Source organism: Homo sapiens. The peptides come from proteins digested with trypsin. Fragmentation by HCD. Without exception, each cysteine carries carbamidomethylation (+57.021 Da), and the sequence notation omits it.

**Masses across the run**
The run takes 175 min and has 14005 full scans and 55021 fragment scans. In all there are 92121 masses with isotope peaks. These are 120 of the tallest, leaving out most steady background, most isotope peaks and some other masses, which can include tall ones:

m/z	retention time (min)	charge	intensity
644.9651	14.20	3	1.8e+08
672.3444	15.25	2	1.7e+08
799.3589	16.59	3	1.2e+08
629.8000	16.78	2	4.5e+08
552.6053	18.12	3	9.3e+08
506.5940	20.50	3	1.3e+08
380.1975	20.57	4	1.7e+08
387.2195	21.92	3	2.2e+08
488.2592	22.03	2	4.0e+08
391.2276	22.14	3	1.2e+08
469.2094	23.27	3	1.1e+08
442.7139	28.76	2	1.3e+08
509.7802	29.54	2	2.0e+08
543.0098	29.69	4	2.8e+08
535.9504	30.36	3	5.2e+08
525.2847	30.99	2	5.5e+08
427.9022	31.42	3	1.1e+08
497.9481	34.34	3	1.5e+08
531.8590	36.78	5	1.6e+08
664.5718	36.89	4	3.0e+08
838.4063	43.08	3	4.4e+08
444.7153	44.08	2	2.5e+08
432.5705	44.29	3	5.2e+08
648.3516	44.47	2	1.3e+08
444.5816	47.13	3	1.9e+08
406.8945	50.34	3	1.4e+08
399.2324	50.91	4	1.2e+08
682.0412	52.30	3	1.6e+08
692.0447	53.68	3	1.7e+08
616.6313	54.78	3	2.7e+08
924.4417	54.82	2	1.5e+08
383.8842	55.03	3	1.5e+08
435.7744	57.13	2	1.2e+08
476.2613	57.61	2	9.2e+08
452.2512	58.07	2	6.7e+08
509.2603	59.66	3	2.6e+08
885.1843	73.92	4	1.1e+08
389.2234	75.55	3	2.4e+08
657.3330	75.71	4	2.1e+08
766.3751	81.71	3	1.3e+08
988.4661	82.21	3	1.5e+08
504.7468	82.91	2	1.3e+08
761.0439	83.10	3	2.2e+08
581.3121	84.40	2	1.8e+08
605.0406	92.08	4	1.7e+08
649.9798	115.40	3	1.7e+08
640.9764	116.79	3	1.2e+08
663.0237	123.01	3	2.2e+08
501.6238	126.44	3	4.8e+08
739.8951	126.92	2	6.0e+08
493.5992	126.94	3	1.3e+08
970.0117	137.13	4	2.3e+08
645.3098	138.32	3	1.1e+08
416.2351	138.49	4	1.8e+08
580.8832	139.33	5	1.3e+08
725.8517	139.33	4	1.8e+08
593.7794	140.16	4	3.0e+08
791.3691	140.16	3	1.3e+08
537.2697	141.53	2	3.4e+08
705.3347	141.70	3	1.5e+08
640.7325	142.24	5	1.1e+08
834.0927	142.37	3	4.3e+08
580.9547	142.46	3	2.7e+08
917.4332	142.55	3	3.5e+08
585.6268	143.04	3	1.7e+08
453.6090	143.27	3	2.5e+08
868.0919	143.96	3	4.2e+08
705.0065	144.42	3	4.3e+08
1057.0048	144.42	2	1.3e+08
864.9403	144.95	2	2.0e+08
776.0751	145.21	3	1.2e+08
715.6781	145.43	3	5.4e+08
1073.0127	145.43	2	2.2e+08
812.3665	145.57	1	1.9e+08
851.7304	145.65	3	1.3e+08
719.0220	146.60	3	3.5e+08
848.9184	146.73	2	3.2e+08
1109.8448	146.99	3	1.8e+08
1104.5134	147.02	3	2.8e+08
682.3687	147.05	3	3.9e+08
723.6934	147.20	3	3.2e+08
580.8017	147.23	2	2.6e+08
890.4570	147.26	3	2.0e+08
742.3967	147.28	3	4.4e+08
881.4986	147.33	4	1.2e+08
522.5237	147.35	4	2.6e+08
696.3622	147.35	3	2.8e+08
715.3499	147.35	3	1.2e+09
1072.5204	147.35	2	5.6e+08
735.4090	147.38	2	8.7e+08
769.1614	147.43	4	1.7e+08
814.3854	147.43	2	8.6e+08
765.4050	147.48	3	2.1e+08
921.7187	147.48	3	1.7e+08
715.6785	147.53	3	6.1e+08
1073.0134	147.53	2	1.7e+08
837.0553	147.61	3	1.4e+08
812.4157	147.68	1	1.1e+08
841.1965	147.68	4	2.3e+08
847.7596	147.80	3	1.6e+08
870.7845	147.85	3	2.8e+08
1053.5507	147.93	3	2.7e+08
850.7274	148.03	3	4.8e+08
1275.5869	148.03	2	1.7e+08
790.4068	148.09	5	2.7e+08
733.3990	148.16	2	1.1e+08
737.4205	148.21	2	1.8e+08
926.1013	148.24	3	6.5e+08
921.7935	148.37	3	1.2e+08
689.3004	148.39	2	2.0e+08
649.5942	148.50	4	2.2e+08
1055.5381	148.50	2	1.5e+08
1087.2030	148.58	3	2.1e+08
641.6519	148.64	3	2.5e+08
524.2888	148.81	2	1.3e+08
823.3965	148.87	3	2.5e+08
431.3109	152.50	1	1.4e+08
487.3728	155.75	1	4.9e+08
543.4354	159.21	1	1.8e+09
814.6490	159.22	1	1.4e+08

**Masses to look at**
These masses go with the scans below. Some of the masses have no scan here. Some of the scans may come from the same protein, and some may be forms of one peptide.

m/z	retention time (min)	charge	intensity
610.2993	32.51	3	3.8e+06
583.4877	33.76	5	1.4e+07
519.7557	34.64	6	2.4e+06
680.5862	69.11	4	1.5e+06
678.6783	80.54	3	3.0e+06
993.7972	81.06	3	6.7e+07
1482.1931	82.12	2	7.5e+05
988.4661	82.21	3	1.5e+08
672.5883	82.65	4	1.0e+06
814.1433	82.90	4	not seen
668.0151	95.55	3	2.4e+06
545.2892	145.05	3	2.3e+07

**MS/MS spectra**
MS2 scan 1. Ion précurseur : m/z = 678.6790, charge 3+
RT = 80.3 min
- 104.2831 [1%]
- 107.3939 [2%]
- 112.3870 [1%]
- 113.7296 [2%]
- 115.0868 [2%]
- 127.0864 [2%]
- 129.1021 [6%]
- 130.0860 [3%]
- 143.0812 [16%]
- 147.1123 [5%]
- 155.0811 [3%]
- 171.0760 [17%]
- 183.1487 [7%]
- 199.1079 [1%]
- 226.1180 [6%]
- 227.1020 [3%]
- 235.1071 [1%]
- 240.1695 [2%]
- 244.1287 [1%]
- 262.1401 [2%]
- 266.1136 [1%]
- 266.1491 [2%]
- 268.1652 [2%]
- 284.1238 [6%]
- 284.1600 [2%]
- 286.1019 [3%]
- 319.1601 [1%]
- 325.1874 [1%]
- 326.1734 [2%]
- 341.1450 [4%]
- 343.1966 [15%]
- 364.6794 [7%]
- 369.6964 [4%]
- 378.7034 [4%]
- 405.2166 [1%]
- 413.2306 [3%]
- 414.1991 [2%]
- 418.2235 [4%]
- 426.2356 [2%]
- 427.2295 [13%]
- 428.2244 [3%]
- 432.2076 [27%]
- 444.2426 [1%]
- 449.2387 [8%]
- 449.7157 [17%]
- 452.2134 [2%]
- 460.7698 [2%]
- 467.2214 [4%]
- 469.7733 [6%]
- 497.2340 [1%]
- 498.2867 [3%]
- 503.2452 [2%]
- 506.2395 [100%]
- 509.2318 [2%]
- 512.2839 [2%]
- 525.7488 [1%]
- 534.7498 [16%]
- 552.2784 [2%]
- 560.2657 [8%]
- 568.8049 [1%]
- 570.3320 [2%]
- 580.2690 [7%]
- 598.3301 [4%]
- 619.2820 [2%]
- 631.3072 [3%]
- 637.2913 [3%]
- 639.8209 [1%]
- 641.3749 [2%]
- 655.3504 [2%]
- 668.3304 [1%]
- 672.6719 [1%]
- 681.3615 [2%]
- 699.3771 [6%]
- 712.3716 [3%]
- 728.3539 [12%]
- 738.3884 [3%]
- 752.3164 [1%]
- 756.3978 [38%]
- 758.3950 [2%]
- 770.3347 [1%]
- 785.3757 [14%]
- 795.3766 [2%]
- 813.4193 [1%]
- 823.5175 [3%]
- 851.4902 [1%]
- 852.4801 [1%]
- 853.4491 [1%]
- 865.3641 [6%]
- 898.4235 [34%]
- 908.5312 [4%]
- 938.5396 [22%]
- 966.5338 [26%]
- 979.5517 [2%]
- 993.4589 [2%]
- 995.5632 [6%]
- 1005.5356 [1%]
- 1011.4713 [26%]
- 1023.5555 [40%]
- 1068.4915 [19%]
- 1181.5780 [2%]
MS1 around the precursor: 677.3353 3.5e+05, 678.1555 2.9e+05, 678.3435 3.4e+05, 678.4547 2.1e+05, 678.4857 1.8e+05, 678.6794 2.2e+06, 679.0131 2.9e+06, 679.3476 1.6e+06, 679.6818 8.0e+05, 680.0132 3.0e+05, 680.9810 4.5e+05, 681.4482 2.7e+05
Peak annotations: 147.1123 y1 +K; 262.1401 y2 +D; 319.1601 y3 +G; 432.2076 y4 +P(+15.99); 503.2452 y5 +A; 560.2657 y6 +G; 631.3072 y7 +A; 728.3539 y8 +P; 364.6794 y8 2+; 785.3757 y9 +G; 898.4235 y10 +P(+15.99); 449.7157 y10 2+; 1011.4713 y11 +P(+15.99); 506.2395 y11 2+; 1068.4915 y12 +G; 534.7498 y12 2+; 1181.5780 y13 +I; 639.8209 y14 2+ +P; 668.3304 y15 2+ +G; 428.2244 b4; 598.3301 b6 +GL; 699.3771 b7 +T; 756.3978 b8 +G; 378.7034 b8 2+; 853.4491 b9 +P; 427.2295 b9 2+; 966.5338 b10 +I; 1023.5555 b11 +G; 512.2839 b11 2+; 568.8049 b12 2+ +P(+15.99); 129.1021 y1-H2O; 130.0860 y1-NH3; 414.1991 y4-H2O; 993.4589 y11-H2O; 497.2340 y11-H2O 2+; 525.7488 y12-H2O 2+; 681.3615 b7-H2O; 738.3884 b8-H2O; 369.6964 b8-H2O 2+; 418.2235 b9-H2O 2+; 1005.5356 b11-H2O; 244.1287 a3; 570.3320 a6; 938.5396 a10; 995.5632 a11; 672.6719 parent-H2O 3+; 127.0864 GP-CO internal; 143.0812 GP(+15.99)-CO internal; 155.0811 GP internal; 171.0760 GP(+15.99) internal; 199.1079 P(+15.99)P(+15.99)-CO internal; 226.1180 GPA internal; 227.1020 P(+15.99)P(+15.99) internal; 268.1652 GPI internal; 284.1238 GP(+15.99)P(+15.99) internal; 284.1600 IGP(+15.99) internal; 286.1019 P(+15.99)GD internal; 325.1874 GPIG internal; 341.1450 GP(+15.99)P(+15.99)G internal; 452.2134 P(+15.99)P(+15.99)GPA internal; 467.2214 P(+15.99)GPAGA internal; 509.2318 P(+15.99)P(+15.99)GPAG internal
Proposed peptides: {"DGVRGLTGPIGP(+15.99)P(+15.99)GPAGAP(+15.99)GDK": "very likely"}
Source protein: Collagen alpha-1(I) chain (COL1A1, P02452)

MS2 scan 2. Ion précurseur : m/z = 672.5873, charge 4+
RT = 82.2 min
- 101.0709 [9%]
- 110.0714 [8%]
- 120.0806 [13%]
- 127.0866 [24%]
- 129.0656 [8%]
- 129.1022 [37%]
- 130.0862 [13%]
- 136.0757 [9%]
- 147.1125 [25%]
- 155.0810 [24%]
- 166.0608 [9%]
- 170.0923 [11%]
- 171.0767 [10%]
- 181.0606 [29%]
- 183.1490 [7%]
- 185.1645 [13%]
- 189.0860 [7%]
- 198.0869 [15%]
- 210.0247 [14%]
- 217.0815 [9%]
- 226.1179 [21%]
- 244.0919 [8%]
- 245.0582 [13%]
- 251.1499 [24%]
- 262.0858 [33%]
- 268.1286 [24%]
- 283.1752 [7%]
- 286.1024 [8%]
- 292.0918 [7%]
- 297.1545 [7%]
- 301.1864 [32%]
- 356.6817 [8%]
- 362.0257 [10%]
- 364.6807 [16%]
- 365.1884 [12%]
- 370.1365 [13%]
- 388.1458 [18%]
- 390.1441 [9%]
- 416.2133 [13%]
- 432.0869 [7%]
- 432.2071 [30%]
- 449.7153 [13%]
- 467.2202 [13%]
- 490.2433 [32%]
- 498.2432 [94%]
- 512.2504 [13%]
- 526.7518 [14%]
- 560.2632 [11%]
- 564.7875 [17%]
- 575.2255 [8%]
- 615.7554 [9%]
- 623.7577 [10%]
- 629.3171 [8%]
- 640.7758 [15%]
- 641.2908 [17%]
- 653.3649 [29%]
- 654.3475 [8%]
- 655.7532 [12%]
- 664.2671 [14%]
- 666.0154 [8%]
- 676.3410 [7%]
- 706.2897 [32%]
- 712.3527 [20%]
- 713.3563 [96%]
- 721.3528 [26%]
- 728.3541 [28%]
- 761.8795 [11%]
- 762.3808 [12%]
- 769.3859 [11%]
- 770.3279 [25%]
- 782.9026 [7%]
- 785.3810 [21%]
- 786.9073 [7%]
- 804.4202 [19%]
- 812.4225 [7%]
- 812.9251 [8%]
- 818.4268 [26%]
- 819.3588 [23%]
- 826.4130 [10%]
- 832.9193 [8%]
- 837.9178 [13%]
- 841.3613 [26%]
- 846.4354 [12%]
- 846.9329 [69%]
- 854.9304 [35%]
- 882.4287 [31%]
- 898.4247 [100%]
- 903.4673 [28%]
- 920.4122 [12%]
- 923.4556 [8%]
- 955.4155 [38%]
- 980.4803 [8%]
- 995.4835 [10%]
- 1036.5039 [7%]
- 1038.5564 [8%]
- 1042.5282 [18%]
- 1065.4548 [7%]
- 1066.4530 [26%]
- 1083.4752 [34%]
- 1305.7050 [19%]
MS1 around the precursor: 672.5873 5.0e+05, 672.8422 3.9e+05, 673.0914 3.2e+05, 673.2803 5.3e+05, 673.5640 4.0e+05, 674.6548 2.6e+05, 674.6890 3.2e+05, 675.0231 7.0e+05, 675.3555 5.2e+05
Peak annotations: 147.1125 y1 +K; 432.2071 y4 +P(+15.99)GD; 560.2632 y6 +GA; 728.3541 y8 +PA; 364.6807 y8 2+; 785.3810 y9 +G; 898.4247 y10 +P(+15.99); 449.7153 y10 2+; 995.4835 y11 +P; 498.2432 y11 2+; 526.7518 y12 2+ +G; 129.0656 b2 +GA; 244.0919 b3 +D; 388.1458 b5 +GS; 713.3563 b16 2+; 761.8795 b17 2+ +P; 818.4268 b18 2+ +I; 846.9329 b19 2+ +G; 129.1022 y1-H2O; 130.0862 y1-NH3; 786.9073 y18-H2O 2+; 370.1365 b5-H2O; 101.0709 a2; 226.1179 GPA internal; 268.1286 GPP(+15.99) internal; 283.1752 PGK internal; 286.1024 P(+15.99)GD internal; 297.1545 PAGA internal; 467.2202 P(+15.99)GPAGA internal; 762.3808 b17 2+ isotope
Proposed peptides: {"GADGSPGKDGVRGLTGPIGPP(+15.99)GPAGAP(+15.99)GDK": "toss-up"}
Source protein: Collagen alpha-1(I) chain (COL1A1, P02452), if the peptide is right

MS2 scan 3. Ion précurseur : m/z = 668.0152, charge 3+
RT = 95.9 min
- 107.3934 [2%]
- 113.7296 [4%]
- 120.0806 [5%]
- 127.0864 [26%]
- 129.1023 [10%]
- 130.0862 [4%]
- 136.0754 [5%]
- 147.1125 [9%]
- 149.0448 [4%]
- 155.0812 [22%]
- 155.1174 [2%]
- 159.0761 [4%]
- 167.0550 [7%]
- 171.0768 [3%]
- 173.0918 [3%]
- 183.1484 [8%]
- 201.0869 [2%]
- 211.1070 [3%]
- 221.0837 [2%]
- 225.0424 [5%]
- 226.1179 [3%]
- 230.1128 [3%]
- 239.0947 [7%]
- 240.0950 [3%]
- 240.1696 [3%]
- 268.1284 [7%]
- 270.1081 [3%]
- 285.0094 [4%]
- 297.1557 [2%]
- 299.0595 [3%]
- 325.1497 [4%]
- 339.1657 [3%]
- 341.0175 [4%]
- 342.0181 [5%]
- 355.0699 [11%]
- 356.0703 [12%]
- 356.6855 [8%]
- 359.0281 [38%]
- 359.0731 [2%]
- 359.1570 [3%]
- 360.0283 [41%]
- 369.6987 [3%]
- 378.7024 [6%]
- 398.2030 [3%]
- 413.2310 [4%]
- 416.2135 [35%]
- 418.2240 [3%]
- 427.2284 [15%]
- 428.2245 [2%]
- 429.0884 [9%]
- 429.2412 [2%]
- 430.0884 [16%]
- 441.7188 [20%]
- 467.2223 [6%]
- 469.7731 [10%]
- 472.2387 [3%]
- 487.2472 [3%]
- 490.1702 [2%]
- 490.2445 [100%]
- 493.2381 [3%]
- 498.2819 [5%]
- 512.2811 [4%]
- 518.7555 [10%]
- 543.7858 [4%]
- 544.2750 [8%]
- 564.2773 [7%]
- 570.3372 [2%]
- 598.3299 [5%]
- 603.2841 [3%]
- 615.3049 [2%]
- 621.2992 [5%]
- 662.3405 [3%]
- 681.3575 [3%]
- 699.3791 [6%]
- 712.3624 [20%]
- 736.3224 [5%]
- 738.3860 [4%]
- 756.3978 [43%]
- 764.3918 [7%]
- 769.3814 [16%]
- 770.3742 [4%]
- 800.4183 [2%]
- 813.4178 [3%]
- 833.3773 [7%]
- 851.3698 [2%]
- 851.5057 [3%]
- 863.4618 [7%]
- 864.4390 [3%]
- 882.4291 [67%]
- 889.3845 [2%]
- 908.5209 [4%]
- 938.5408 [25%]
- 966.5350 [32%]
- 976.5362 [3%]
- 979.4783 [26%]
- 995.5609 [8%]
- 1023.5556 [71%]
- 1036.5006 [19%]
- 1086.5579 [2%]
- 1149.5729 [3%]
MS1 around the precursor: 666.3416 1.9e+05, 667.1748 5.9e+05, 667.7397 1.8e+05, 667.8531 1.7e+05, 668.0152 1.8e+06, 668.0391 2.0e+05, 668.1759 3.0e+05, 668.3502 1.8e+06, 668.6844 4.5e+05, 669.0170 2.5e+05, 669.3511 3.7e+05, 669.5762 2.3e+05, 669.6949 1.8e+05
Compared with scan 1, the neutral mass is about 31.99 Da lighter. Shared peaks include scan 1's b7, b8, b8 2+, b9 2+, b10, b11, b11 2+ and y1. Moved by the same mass, divided by the ion's charge: that scan's y11 to 979.4783, y11 2+ to 490.2445, y12 to 1036.5006, y12 2+ to 518.7555.
Peak annotations: 147.1125 y1 +K; 416.2135 y4 +PGD; 487.2472 y5 +A; 544.2750 y6 +G; 615.3049 y7 +A; 712.3624 y8 +P; 356.6855 y8 2+; 769.3814 y9 +G; 882.4291 y10 +P(+15.99); 441.7188 y10 2+; 979.4783 y11 +P; 490.2445 y11 2+; 1036.5006 y12 +G; 518.7555 y12 2+; 428.2245 b4; 598.3299 b6 +GL; 699.3791 b7 +T; 756.3978 b8 +G; 378.7024 b8 2+; 427.2284 b9 2+ +P; 966.5350 b10 +I; 1023.5556 b11 +G; 512.2811 b11 2+; 129.1023 y1-H2O; 130.0862 y1-NH3; 398.2030 y4-H2O; 738.3860 b8-H2O; 369.6987 b8-H2O 2+; 418.2240 b9-H2O 2+; 570.3372 a6; 938.5408 a10; 995.5609 a11; 662.3405 parent-NH3 3+; 127.0864 GP-CO internal; 155.0812 GP internal; 159.0761 TG internal; 171.0768 P(+15.99)G internal; 211.1070 PP(+15.99) internal; 226.1179 GPA internal; 268.1284 GPP(+15.99) internal; 270.1081 PGD internal; 297.1557 PAGA internal; 325.1497 GPP(+15.99)G internal; 339.1657 P(+15.99)GPA internal; 467.2223 P(+15.99)GPAGA internal; 493.2381 PP(+15.99)GPAG internal
Proposed peptides: {"DGVRGLTGPIGPP(+15.99)GPAGAPGDK": "very likely"}
Source protein: Collagen alpha-1(I) chain (COL1A1, P02452)

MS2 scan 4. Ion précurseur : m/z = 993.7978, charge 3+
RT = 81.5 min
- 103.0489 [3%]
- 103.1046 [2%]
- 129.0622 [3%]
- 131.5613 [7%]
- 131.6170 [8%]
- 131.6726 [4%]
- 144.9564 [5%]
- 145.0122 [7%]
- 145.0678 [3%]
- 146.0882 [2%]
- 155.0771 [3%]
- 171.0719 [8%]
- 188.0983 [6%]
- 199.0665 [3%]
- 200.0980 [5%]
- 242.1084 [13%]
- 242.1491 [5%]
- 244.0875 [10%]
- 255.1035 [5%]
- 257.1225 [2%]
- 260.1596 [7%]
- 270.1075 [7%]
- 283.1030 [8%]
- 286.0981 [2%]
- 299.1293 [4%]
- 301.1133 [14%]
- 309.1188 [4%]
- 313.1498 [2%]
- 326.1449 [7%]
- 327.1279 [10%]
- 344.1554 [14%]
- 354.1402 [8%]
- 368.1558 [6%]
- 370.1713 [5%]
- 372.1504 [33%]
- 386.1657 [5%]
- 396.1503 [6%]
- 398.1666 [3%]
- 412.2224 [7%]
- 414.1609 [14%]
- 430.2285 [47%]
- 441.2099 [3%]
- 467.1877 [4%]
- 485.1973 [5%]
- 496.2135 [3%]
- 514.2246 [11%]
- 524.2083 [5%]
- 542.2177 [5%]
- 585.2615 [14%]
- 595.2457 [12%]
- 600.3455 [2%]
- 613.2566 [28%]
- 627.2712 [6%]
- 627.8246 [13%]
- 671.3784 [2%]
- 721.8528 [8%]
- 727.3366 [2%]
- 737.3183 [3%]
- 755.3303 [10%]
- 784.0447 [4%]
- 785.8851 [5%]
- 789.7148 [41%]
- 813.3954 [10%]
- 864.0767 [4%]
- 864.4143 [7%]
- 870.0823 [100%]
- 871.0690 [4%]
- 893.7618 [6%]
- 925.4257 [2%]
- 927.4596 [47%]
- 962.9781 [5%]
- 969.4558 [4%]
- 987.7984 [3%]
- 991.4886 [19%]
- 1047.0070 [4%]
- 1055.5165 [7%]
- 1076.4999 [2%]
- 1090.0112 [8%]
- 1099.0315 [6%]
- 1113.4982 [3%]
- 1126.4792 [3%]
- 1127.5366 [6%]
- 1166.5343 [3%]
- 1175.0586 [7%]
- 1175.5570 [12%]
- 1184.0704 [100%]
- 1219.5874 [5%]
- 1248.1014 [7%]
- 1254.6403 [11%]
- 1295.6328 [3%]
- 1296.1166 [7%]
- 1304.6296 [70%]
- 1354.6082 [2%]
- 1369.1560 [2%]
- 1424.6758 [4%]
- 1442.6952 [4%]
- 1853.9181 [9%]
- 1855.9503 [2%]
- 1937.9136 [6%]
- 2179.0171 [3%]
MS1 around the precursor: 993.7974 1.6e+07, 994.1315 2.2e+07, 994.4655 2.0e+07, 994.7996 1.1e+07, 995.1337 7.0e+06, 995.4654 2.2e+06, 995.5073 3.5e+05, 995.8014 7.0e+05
Peak annotations: 260.1596 y2 +P(+15.99)K; 430.2285 y4 +P(+15.99)G; 671.3784 y7 +AGL; 1254.6403 y13; 627.8246 y13 2+; 1442.6952 y15 +GM; 721.8528 y15 2+; 785.8851 y16 2+ +Q; 1853.9181 y19 +P(+15.99)GL; 927.4596 y19 2+; 962.9781 y20 2+ +A; 991.4886 y21 2+ +G; 1055.5165 y22 2+ +Q; 1099.0315 y23 2+ +S; 1127.5366 y24 2+ +G; 1184.0704 y25 2+ +P(+15.99); 1219.5874 y26 2+ +A; 1248.1014 y27 2+ +G; 1304.6296 y28 2+ +P(+15.99); 301.1133 b4; 372.1504 b5 +A; 485.1973 b6 +P(+15.99); 542.2177 b7 +G; 613.2566 b8 +A; 1126.4792 b14; 242.1491 y2-H2O; 1424.6758 y15-H2O; 1047.0070 y22-NH3 2+; 1175.0586 y25-H2O 2+; 1175.5570 y25-NH3 2+; 1296.1166 y28-NH3 2+; 283.1030 b4-H2O; 354.1402 b5-H2O; 467.1877 b6-H2O; 524.2083 b7-H2O; 595.2457 b8-H2O; 344.1554 a5; 514.2246 a7; 585.2615 a8; 987.7984 parent-H2O 3+; 257.1225 QGA internal; 313.1498 AGAP(+15.99) internal; 370.1713 QGAP(+15.99) internal; 386.1657 P(+15.99)GSQ internal
Proposed peptides: {"GDAGAP(+15.99)GAP(+15.99)GSQGAP(+15.99)GLQGMP(+15.99)GERGAAGLP(+15.99)GP(+15.99)K": "likely"}
Source protein: Collagen alpha-1(I) chain (COL1A1, P02452), if the peptide is right

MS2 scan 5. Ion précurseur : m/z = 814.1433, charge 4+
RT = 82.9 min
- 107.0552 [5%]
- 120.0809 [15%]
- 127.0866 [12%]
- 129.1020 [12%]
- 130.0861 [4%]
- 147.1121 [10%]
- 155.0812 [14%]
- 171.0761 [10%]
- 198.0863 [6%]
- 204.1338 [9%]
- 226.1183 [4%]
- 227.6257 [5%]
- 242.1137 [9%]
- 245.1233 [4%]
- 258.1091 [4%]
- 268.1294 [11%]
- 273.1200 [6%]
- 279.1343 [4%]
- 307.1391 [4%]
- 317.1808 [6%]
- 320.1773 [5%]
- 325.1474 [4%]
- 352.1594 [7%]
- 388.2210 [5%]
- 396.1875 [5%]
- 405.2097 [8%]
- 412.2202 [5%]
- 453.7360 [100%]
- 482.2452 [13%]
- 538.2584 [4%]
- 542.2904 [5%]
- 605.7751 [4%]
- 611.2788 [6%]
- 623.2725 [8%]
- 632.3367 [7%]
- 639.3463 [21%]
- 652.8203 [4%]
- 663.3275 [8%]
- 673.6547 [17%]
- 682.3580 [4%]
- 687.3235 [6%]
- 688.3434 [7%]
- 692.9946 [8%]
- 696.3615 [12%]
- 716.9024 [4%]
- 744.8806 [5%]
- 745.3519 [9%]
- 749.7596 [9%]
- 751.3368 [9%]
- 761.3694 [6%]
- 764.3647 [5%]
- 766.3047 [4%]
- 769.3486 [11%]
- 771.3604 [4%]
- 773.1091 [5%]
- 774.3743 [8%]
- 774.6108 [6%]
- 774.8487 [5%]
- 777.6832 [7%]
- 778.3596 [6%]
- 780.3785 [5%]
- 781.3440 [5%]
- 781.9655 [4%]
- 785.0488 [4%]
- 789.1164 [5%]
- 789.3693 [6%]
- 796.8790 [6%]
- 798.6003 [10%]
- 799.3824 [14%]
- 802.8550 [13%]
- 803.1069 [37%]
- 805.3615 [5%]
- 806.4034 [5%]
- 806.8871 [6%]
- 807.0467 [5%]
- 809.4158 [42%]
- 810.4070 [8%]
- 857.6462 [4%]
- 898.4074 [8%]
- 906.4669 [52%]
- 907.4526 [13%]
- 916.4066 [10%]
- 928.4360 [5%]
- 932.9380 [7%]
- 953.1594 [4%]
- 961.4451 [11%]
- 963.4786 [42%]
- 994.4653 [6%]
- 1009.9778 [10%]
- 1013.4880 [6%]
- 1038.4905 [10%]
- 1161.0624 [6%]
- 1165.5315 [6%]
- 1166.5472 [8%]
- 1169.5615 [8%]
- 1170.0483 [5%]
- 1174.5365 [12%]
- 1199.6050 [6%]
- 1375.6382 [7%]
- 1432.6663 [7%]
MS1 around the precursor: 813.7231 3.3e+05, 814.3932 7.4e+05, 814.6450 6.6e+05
Peak annotations: 147.1121 y1 +K; 204.1338 y2 +G; 388.2210 y4 +P(+15.99)A; 542.2904 y6 +PG; 639.3463 y7 +P; 320.1773 y7 2+; 696.3615 y8 +G; 809.4158 y9 +P(+15.99); 405.2097 y9 2+; 906.4669 y10 +P; 453.7360 y10 2+; 963.4786 y11 +G; 482.2452 y11 2+; 780.3785 y18 2+; 1169.5615 y27 2+; 1013.4880 y35 3+; 273.1200 b4; 611.2788 b8; 769.3486 b10 +TG; 916.4066 b11 +F; 799.3824 b19 2+; 932.9380 b22 2+ +PP(+15.99)G; 1174.5365 b28 2+; 129.1020 y1-H2O; 130.0861 y1-NH3; 771.3604 y18-H2O 2+; 1161.0624 y27-NH3 2+; 198.0863 b3-H2O; 352.1594 b5-H2O; 751.3368 b10-H2O; 898.4074 b11-H2O; 1165.5315 b28-H2O 2+; 245.1233 a4; 127.0866 GP-CO internal; 155.0812 GP internal; 171.0761 P(+15.99)G internal; 226.1183 AGP internal; 242.1137 P(+15.99)GA internal; 268.1294 GPP(+15.99) internal; 325.1474 GPP(+15.99)G internal; 396.1875 PGP(+15.99)AG internal; 120.0809 imm(F)
Proposed peptides: {"GSAGPP(+15.99)GATGFP(+15.99)GAAGRVGPP(+15.99)GPSGNAGPP(+15.99)GPPGP(+15.99)AGK": "long shot"}
Source protein: Collagen alpha-1(I) chain (COL1A1, P02452), if the peptide is right

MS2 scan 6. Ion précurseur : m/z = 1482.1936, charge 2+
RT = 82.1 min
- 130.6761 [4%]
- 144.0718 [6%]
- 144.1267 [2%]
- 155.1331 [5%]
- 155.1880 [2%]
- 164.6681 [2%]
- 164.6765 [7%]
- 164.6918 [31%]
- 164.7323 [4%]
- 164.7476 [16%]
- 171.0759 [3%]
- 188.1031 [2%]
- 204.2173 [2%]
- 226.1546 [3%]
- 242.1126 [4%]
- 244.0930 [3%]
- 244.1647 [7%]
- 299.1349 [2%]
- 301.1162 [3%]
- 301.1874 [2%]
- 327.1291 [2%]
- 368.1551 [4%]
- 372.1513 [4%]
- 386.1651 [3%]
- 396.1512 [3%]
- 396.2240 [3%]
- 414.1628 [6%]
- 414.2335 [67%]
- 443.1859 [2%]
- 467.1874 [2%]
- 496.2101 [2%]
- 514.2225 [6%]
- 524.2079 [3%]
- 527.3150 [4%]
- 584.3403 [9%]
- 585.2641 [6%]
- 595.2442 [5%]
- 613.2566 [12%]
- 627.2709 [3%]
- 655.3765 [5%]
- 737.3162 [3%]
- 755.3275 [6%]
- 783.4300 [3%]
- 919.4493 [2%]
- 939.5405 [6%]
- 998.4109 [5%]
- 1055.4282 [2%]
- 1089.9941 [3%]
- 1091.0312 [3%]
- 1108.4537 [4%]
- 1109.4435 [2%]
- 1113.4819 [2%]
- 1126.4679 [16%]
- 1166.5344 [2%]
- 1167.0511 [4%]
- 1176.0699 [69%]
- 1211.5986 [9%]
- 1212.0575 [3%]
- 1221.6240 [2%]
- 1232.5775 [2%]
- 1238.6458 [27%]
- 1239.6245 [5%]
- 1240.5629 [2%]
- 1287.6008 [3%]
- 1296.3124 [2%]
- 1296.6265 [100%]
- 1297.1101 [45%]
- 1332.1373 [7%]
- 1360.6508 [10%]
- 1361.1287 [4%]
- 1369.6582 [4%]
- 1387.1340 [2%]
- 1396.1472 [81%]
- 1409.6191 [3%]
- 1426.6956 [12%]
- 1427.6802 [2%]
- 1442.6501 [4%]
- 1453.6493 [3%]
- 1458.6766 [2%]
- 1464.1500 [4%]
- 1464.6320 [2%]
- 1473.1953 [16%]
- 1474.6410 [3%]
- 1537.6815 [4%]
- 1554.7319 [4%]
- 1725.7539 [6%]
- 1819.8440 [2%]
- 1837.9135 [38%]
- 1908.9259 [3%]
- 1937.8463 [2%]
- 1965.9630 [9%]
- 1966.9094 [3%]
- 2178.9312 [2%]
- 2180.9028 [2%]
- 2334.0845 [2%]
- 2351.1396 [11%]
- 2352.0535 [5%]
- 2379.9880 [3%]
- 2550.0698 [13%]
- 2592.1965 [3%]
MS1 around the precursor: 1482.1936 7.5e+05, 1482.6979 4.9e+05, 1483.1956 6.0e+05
Peak annotations: 244.1647 y2 +PK; 301.1874 y3 +G; 414.2335 y4 +P(+15.99); 527.3150 y5 +L; 584.3403 y6 +G; 655.3765 y7 +A; 783.4300 y9 +GA; 939.5405 y10 +R; 1238.6458 y13 +P(+15.99)GE; 1426.6956 y15 +GM; 1837.9135 y19; 919.4493 y19 2+; 1908.9259 y20 +A; 1965.9630 y21 +G; 1091.0312 y23 2+ +SQ; 2351.1396 y25 +P(+15.99)G; 1176.0699 y25 2+; 1211.5986 y26 2+ +A; 2592.1965 y28 +P(+15.99)G; 1296.6265 y28 2+; 1332.1373 y29 2+ +A; 1360.6508 y30 2+ +G; 1396.1472 y31 2+ +A; 244.0930 b3 +GDA; 301.1162 b4 +G; 372.1513 b5 +A; 613.2566 b8 +P(+15.99)GA; 998.4109 b12; 1055.4282 b13 +G; 1126.4679 b14 +A; 1409.6191 b17 +P(+15.99)GL; 1537.6815 b18 +Q; 1725.7539 b20 +GM; 226.1546 y2-H2O; 396.2240 y4-H2O; 1221.6240 y13-NH3; 2334.0845 y25-NH3; 1167.0511 y25-H2O 2+; 1287.6008 y28-H2O 2+; 467.1874 b6-H2O; 524.2079 b7-H2O; 595.2442 b8-H2O; 1108.4537 b14-H2O; 1109.4435 b14-NH3; 585.2641 a8; 1473.1953 parent-H2O 2+; 171.0759 P(+15.99)G internal; 242.1126 GAP(+15.99) internal; 299.1349 GAP(+15.99)G internal; 386.1651 P(+15.99)GSQ internal; 443.1859 P(+15.99)GSQG internal; 514.2225 P(+15.99)GSQGA internal
Proposed peptides: {"GDAGAP(+15.99)GAP(+15.99)GSQGAP(+15.99)GLQGMP(+15.99)GERGAAGLP(+15.99)GPK": "likely"}
Source protein: Collagen alpha-1(I) chain (COL1A1, P02452), if the peptide is right

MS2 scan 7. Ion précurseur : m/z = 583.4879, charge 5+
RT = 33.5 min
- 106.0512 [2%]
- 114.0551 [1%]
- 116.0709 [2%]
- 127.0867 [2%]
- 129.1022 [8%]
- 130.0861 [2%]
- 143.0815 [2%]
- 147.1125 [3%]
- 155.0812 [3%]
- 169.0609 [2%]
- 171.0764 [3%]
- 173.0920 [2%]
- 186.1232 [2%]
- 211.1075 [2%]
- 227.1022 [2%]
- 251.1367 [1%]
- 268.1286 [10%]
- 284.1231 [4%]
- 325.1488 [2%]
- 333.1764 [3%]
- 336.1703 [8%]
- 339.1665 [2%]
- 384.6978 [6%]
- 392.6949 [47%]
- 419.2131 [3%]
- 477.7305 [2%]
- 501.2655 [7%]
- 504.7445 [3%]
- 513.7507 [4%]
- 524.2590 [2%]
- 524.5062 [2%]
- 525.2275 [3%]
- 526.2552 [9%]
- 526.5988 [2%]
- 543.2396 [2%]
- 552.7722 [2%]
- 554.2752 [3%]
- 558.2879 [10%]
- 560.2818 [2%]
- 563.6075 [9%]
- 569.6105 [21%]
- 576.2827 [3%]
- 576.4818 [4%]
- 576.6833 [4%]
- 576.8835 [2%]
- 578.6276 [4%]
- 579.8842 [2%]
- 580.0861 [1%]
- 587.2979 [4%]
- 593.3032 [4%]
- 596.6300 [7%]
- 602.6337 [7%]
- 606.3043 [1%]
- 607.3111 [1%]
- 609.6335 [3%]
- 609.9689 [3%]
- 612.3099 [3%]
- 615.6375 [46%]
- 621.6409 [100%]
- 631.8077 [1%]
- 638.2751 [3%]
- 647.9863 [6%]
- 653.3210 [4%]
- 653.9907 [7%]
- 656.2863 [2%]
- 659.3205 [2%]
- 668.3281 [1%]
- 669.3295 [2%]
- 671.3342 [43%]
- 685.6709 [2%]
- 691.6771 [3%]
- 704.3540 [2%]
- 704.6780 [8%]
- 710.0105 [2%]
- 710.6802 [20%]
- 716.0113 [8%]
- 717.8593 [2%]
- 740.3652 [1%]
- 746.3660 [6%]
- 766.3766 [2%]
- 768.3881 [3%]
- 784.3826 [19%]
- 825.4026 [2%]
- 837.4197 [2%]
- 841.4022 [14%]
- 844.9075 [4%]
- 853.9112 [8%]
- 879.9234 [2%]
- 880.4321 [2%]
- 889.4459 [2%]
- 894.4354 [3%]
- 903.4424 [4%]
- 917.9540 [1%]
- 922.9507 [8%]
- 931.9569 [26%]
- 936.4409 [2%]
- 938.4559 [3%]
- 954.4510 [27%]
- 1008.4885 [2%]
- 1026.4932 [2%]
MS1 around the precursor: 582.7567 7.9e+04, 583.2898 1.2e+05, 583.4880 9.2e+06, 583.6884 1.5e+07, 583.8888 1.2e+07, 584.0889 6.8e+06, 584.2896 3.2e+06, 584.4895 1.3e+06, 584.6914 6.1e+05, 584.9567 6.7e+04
Peak annotations: 147.1125 y1 +K; 333.1764 y3 +GE; 501.2655 y5 +PA; 251.1367 y5 2+; 558.2879 y6 +G; 671.3342 y7 +P(+15.99); 336.1703 y7 2+; 784.3826 y8 +P(+15.99); 392.6949 y8 2+; 841.4022 y9 +G; 954.4510 y10 +P(+15.99); 477.7305 y10 2+; 526.2552 b6; 1026.4932 b11; 513.7507 b11 2+; 704.3540 b15 2+; 526.5988 b17 3+ +P(+15.99)G; 853.9112 b18 2+ +E; 569.6105 b18 3+; 903.4424 b19 2+ +V; 602.6337 b19 3+; 931.9569 b20 2+ +G; 621.6409 b20 3+; 653.9907 b21 3+ +P; 691.6771 b22 3+ +P(+15.99); 710.6802 b23 3+ +G; 129.1022 y1-H2O; 130.0861 y1-NH3; 653.3210 y7-H2O; 766.3766 y8-H2O; 936.4409 y10-H2O; 169.0609 b2-H2O; 1008.4885 b11-H2O; 504.7445 b11-H2O 2+; 844.9075 b18-H2O 2+; 894.4354 b19-H2O 2+; 922.9507 b20-H2O 2+; 579.8842 parent-H2O 5+; 580.0861 parent-NH3 5+; 127.0867 GP-CO internal; 143.0815 P(+15.99)G-CO internal; 155.0812 GP internal; 171.0764 P(+15.99)G internal; 186.1232 GK internal; 211.1075 PP(+15.99) internal; 227.1022 P(+15.99)P(+15.99) internal; 268.1286 GPP(+15.99) internal; 284.1231 P(+15.99)GP(+15.99) internal; 325.1488 GPP(+15.99)G internal; 339.1665 P(+15.99)GPA internal; 525.2275 P(+15.99)GPAGE internal
Proposed peptides: {"EGGKGPRGETGPAGRP(+15.99)GEVGPP(+15.99)GP(+15.99)P(+15.99)GPAGEK": "likely"}
Source protein: Collagen alpha-1(I) chain (COL1A1, P02452), if the peptide is right

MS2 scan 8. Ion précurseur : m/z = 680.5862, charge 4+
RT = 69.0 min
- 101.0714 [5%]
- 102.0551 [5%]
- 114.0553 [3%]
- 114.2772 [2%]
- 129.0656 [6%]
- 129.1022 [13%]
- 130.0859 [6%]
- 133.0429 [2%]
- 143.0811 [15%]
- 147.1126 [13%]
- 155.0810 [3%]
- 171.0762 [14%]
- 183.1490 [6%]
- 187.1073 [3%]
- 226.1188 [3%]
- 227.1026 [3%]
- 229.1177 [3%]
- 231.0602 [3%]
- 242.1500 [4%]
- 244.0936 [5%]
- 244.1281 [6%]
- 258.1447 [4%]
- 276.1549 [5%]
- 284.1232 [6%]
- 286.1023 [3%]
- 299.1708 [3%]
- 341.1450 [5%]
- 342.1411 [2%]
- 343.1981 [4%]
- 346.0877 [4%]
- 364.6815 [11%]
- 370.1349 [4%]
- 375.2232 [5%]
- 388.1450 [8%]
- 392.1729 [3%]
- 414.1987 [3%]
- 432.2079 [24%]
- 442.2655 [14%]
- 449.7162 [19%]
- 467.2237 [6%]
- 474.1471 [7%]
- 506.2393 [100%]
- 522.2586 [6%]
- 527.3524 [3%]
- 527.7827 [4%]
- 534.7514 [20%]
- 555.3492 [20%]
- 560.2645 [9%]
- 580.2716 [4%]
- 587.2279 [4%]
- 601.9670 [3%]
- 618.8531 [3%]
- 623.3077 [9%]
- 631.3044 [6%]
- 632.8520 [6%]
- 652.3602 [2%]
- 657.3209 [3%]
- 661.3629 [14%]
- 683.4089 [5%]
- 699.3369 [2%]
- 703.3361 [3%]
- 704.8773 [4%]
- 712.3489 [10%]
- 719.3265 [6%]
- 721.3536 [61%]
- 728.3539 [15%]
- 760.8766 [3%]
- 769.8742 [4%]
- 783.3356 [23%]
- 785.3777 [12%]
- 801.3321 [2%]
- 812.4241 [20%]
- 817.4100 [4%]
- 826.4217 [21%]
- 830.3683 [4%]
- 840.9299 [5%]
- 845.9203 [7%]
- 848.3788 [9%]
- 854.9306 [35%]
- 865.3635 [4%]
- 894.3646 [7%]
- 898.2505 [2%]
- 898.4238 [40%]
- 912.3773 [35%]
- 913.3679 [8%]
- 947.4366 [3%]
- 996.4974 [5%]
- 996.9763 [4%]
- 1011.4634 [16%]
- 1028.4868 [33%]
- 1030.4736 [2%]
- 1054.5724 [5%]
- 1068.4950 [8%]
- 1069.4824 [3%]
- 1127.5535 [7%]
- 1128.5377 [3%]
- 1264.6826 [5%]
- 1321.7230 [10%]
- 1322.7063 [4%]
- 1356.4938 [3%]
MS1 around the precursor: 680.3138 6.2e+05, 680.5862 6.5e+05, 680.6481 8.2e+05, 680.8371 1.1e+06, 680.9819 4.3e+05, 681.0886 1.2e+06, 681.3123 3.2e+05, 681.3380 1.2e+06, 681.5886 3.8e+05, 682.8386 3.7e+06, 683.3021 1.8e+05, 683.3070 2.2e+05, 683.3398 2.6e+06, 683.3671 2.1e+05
Compared with scan 1, this peptide measures about 685.30 Da heavier. The peaks in common include that scan's y8 2+, y9, y10, y10 2+, y11, y11 2+, y12 and y12 2+. Shifted by that mass, divided by the ion's charge: scan 1's b8 2+ to 721.3536 (b16 2+ here), b9 2+ to 769.8742 (b17 2+ here), b11 2+ to 854.9306 (b19 2+ here).
Peak annotations: 147.1126 y1 +K; 432.2079 y4 +P(+15.99)GD; 560.2645 y6 +GA; 631.3044 y7 +A; 728.3539 y8 +P; 364.6815 y8 2+; 785.3777 y9 +G; 898.4238 y10 +P(+15.99); 449.7162 y10 2+; 1011.4634 y11 +P(+15.99); 506.2393 y11 2+; 1068.4950 y12 +G; 534.7514 y12 2+; 129.0656 b2 +GA; 244.0936 b3 +D; 388.1450 b5 +GS; 801.3321 b9; 721.3536 b16 2+; 769.8742 b17 2+ +P; 826.4217 b18 2+ +I; 854.9306 b19 2+ +G; 996.4974 b22 2+ +P(+15.99)P(+15.99)G; 129.1022 y1-H2O; 130.0859 y1-NH3; 244.1281 y2-H2O; 414.1987 y4-H2O; 370.1349 b5-H2O; 712.3489 b16-H2O 2+; 760.8766 b17-H2O 2+; 817.4100 b18-H2O 2+; 845.9203 b19-H2O 2+; 101.0714 a2; 143.0811 P(+15.99)G-CO internal; 155.0810 GP internal; 171.0762 P(+15.99)G internal; 226.1188 GPA internal; 227.1026 P(+15.99)P(+15.99) internal; 284.1232 GP(+15.99)P(+15.99) internal; 286.1023 P(+15.99)GD internal; 299.1708 P(+15.99)GK internal; 341.1450 GP(+15.99)P(+15.99)G internal; 467.2237 P(+15.99)GPAGA internal
Proposed peptides: {"GADGSP(+15.99)GKDGVRGLTGPIGP(+15.99)P(+15.99)GPAGAP(+15.99)GDK": "likely"}
Source protein: Collagen alpha-1(I) chain (COL1A1, P02452), if the peptide is right

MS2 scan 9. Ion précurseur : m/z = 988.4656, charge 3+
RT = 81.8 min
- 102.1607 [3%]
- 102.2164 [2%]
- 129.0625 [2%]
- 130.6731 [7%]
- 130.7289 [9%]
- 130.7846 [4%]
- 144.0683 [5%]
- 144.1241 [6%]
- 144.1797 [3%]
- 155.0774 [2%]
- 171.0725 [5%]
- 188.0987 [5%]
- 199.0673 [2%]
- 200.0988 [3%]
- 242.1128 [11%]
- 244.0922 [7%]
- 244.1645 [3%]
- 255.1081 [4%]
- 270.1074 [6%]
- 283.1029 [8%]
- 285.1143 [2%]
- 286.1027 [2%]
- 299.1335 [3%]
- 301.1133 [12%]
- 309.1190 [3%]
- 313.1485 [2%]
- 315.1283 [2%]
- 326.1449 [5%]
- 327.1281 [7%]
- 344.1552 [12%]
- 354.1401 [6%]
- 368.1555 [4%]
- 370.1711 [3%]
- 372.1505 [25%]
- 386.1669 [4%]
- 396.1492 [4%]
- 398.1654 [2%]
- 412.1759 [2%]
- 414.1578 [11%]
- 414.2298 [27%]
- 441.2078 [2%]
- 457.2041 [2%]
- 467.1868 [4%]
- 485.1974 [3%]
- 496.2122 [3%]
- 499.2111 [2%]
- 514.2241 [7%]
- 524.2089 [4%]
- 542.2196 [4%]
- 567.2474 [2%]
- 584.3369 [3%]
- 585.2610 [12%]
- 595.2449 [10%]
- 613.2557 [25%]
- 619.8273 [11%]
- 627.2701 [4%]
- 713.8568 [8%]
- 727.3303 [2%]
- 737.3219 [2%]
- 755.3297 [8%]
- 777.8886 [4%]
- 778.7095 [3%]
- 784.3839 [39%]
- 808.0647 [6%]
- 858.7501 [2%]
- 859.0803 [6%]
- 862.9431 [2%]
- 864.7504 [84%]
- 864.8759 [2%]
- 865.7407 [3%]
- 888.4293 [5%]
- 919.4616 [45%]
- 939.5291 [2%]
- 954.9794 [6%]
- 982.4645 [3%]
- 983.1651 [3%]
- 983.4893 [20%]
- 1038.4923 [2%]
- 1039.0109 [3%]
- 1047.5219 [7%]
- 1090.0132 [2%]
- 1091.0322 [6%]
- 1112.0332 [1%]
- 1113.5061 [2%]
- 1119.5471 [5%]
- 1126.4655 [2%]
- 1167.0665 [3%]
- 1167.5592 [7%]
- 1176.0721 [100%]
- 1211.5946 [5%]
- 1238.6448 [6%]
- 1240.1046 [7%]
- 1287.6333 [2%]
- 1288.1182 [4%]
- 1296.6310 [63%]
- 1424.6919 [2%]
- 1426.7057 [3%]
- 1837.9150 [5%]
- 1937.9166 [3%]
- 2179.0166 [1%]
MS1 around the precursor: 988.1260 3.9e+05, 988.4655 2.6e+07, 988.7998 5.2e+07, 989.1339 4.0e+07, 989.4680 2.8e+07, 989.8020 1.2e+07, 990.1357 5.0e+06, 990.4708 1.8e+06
Peak annotations: 244.1645 y2 +PK; 414.2298 y4 +P(+15.99)G; 584.3369 y6 +GL; 939.5291 y10; 1238.6448 y13 +P(+15.99)GE; 619.8273 y13 2+; 1426.7057 y15 +GM; 713.8568 y15 2+; 777.8886 y16 2+ +Q; 862.9431 y18 2+ +GL; 1837.9150 y19 +P(+15.99); 919.4616 y19 2+; 954.9794 y20 2+ +A; 983.4893 y21 2+ +G; 1047.5219 y22 2+ +Q; 1091.0322 y23 2+ +S; 1119.5471 y24 2+ +G; 1176.0721 y25 2+ +P(+15.99); 1211.5946 y26 2+ +A; 1240.1046 y27 2+ +G; 1296.6310 y28 2+ +P(+15.99); 244.0922 b3 +GDA; 301.1133 b4 +G; 372.1505 b5 +A; 485.1974 b6 +P(+15.99); 542.2196 b7 +G; 613.2557 b8 +A; 1126.4655 b14; 1039.0109 y22-NH3 2+; 1167.0665 y25-H2O 2+; 1167.5592 y25-NH3 2+; 1288.1182 y28-NH3 2+; 283.1029 b4-H2O; 354.1401 b5-H2O; 467.1868 b6-H2O; 524.2089 b7-H2O; 595.2449 b8-H2O; 344.1552 a5; 457.2041 a6; 514.2241 a7; 585.2610 a8; 982.4645 parent-H2O 3+; 242.1128 GAP(+15.99) internal; 299.1335 GAP(+15.99)G internal; 313.1485 AGAP(+15.99) internal; 315.1283 DAGA internal; 370.1711 QGAP(+15.99) internal; 386.1669 P(+15.99)GSQ internal; 499.2111 P(+15.99)GAP(+15.99)GS internal
Proposed peptides: {"GDAGAP(+15.99)GAP(+15.99)GSQGAP(+15.99)GLQGMP(+15.99)GERGAAGLP(+15.99)GPK": "likely"}
Source protein: Collagen alpha-1(I) chain (COL1A1, P02452), if the peptide is right

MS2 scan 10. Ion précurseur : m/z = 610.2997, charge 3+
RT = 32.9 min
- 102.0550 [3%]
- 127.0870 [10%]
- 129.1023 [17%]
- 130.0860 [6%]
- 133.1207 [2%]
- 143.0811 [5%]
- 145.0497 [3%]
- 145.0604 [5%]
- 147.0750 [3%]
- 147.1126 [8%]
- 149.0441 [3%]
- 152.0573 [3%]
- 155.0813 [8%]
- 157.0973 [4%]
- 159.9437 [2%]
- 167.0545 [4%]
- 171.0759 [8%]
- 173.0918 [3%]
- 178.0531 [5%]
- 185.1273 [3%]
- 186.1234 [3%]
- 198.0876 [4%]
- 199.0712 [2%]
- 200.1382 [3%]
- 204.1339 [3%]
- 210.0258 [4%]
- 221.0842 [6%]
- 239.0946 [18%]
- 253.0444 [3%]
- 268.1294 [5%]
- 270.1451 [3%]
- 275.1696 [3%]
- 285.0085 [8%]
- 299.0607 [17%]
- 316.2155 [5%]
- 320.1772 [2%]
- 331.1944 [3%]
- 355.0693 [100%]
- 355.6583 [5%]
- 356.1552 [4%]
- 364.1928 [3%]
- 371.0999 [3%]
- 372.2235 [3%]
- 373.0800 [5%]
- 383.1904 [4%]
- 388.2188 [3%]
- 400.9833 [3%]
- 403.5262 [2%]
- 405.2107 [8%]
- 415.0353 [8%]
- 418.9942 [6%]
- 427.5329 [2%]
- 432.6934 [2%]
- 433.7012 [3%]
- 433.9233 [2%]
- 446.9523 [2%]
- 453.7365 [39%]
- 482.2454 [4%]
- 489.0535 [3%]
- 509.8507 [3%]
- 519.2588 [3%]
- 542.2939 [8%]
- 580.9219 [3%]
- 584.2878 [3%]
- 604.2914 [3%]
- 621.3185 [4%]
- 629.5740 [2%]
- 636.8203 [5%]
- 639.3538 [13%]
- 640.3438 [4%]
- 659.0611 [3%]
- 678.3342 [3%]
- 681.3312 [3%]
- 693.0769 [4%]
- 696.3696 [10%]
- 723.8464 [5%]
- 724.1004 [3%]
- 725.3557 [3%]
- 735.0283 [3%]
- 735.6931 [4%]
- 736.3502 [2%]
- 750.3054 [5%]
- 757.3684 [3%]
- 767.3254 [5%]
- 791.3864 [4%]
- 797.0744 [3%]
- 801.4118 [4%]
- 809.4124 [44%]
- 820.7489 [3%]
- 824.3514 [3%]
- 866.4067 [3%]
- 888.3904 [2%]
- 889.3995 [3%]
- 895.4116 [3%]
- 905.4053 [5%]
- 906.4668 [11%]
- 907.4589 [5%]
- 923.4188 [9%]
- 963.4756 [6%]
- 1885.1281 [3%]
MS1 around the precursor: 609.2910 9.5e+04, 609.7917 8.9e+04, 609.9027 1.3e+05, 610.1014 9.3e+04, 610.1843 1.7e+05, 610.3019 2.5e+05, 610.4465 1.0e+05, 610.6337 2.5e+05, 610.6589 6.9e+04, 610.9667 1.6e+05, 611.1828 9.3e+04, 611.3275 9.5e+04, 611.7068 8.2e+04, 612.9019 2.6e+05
Peak annotations: 147.1126 y1 +K; 204.1339 y2 +G; 275.1696 y3 +A; 372.2235 y4 +P; 542.2939 y6 +P(+15.99)G; 639.3538 y7 +P; 320.1772 y7 2+; 696.3696 y8 +G; 809.4124 y9 +P(+15.99); 405.2107 y9 2+; 906.4668 y10 +P; 453.7365 y10 2+; 963.4756 y11 +G; 482.2454 y11 2+; 723.8464 y17 2+; 157.0973 b2 +VG; 270.1451 b3 +P(+15.99); 383.1904 b4 +P(+15.99); 866.4067 b10; 923.4188 b11 +G; 130.0860 y1-NH3; 186.1234 y2-H2O; 519.2588 b6-H2O; 905.4053 b11-H2O; 129.1023 a2; 604.2914 parent-H2O 3+; 268.1294 P(+15.99)GP internal; 356.1552 PSGN internal
Proposed peptides: {"VGP(+15.99)P(+15.99)GPSGNAGPP(+15.99)GPP(+15.99)GPAGK": "likely"}
Source protein: Collagen alpha-1(I) chain (COL1A1, P02452), if the peptide is right

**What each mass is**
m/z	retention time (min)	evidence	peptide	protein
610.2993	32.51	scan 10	VGP(+15.99)P(+15.99)GPSGNAGPP(+15.99)GPP(+15.99)GPAGK (uncertain)	COL1A1, if the peptide is right
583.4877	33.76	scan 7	EGGKGPRGETGPAGRP(+15.99)GEVGPP(+15.99)GP(+15.99)P(+15.99)GPAGEK (uncertain)	COL1A1, if the peptide is right
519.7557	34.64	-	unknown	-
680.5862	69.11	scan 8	GADGSP(+15.99)GKDGVRGLTGPIGP(+15.99)P(+15.99)GPAGAP(+15.99)GDK (uncertain)	COL1A1, if the peptide is right
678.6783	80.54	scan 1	DGVRGLTGPIGP(+15.99)P(+15.99)GPAGAP(+15.99)GDK	COL1A1
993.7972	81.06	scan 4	GDAGAP(+15.99)GAP(+15.99)GSQGAP(+15.99)GLQGMP(+15.99)GERGAAGLP(+15.99)GP(+15.99)K (uncertain)	COL1A1, if the peptide is right
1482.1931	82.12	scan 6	GDAGAP(+15.99)GAP(+15.99)GSQGAP(+15.99)GLQGMP(+15.99)GERGAAGLP(+15.99)GPK (uncertain)	COL1A1, if the peptide is right
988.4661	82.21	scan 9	GDAGAP(+15.99)GAP(+15.99)GSQGAP(+15.99)GLQGMP(+15.99)GERGAAGLP(+15.99)GPK (uncertain)	COL1A1, if the peptide is right
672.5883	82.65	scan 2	GADGSPGKDGVRGLTGPIGPP(+15.99)GPAGAP(+15.99)GDK (only a guess)	COL1A1, if the peptide is right
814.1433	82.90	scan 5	GSAGPP(+15.99)GATGFP(+15.99)GAAGRVGPP(+15.99)GPSGNAGPP(+15.99)GPPGP(+15.99)AGK (only a guess)	COL1A1, if the peptide is right
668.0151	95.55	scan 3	DGVRGLTGPIGPP(+15.99)GPAGAPGDK	COL1A1
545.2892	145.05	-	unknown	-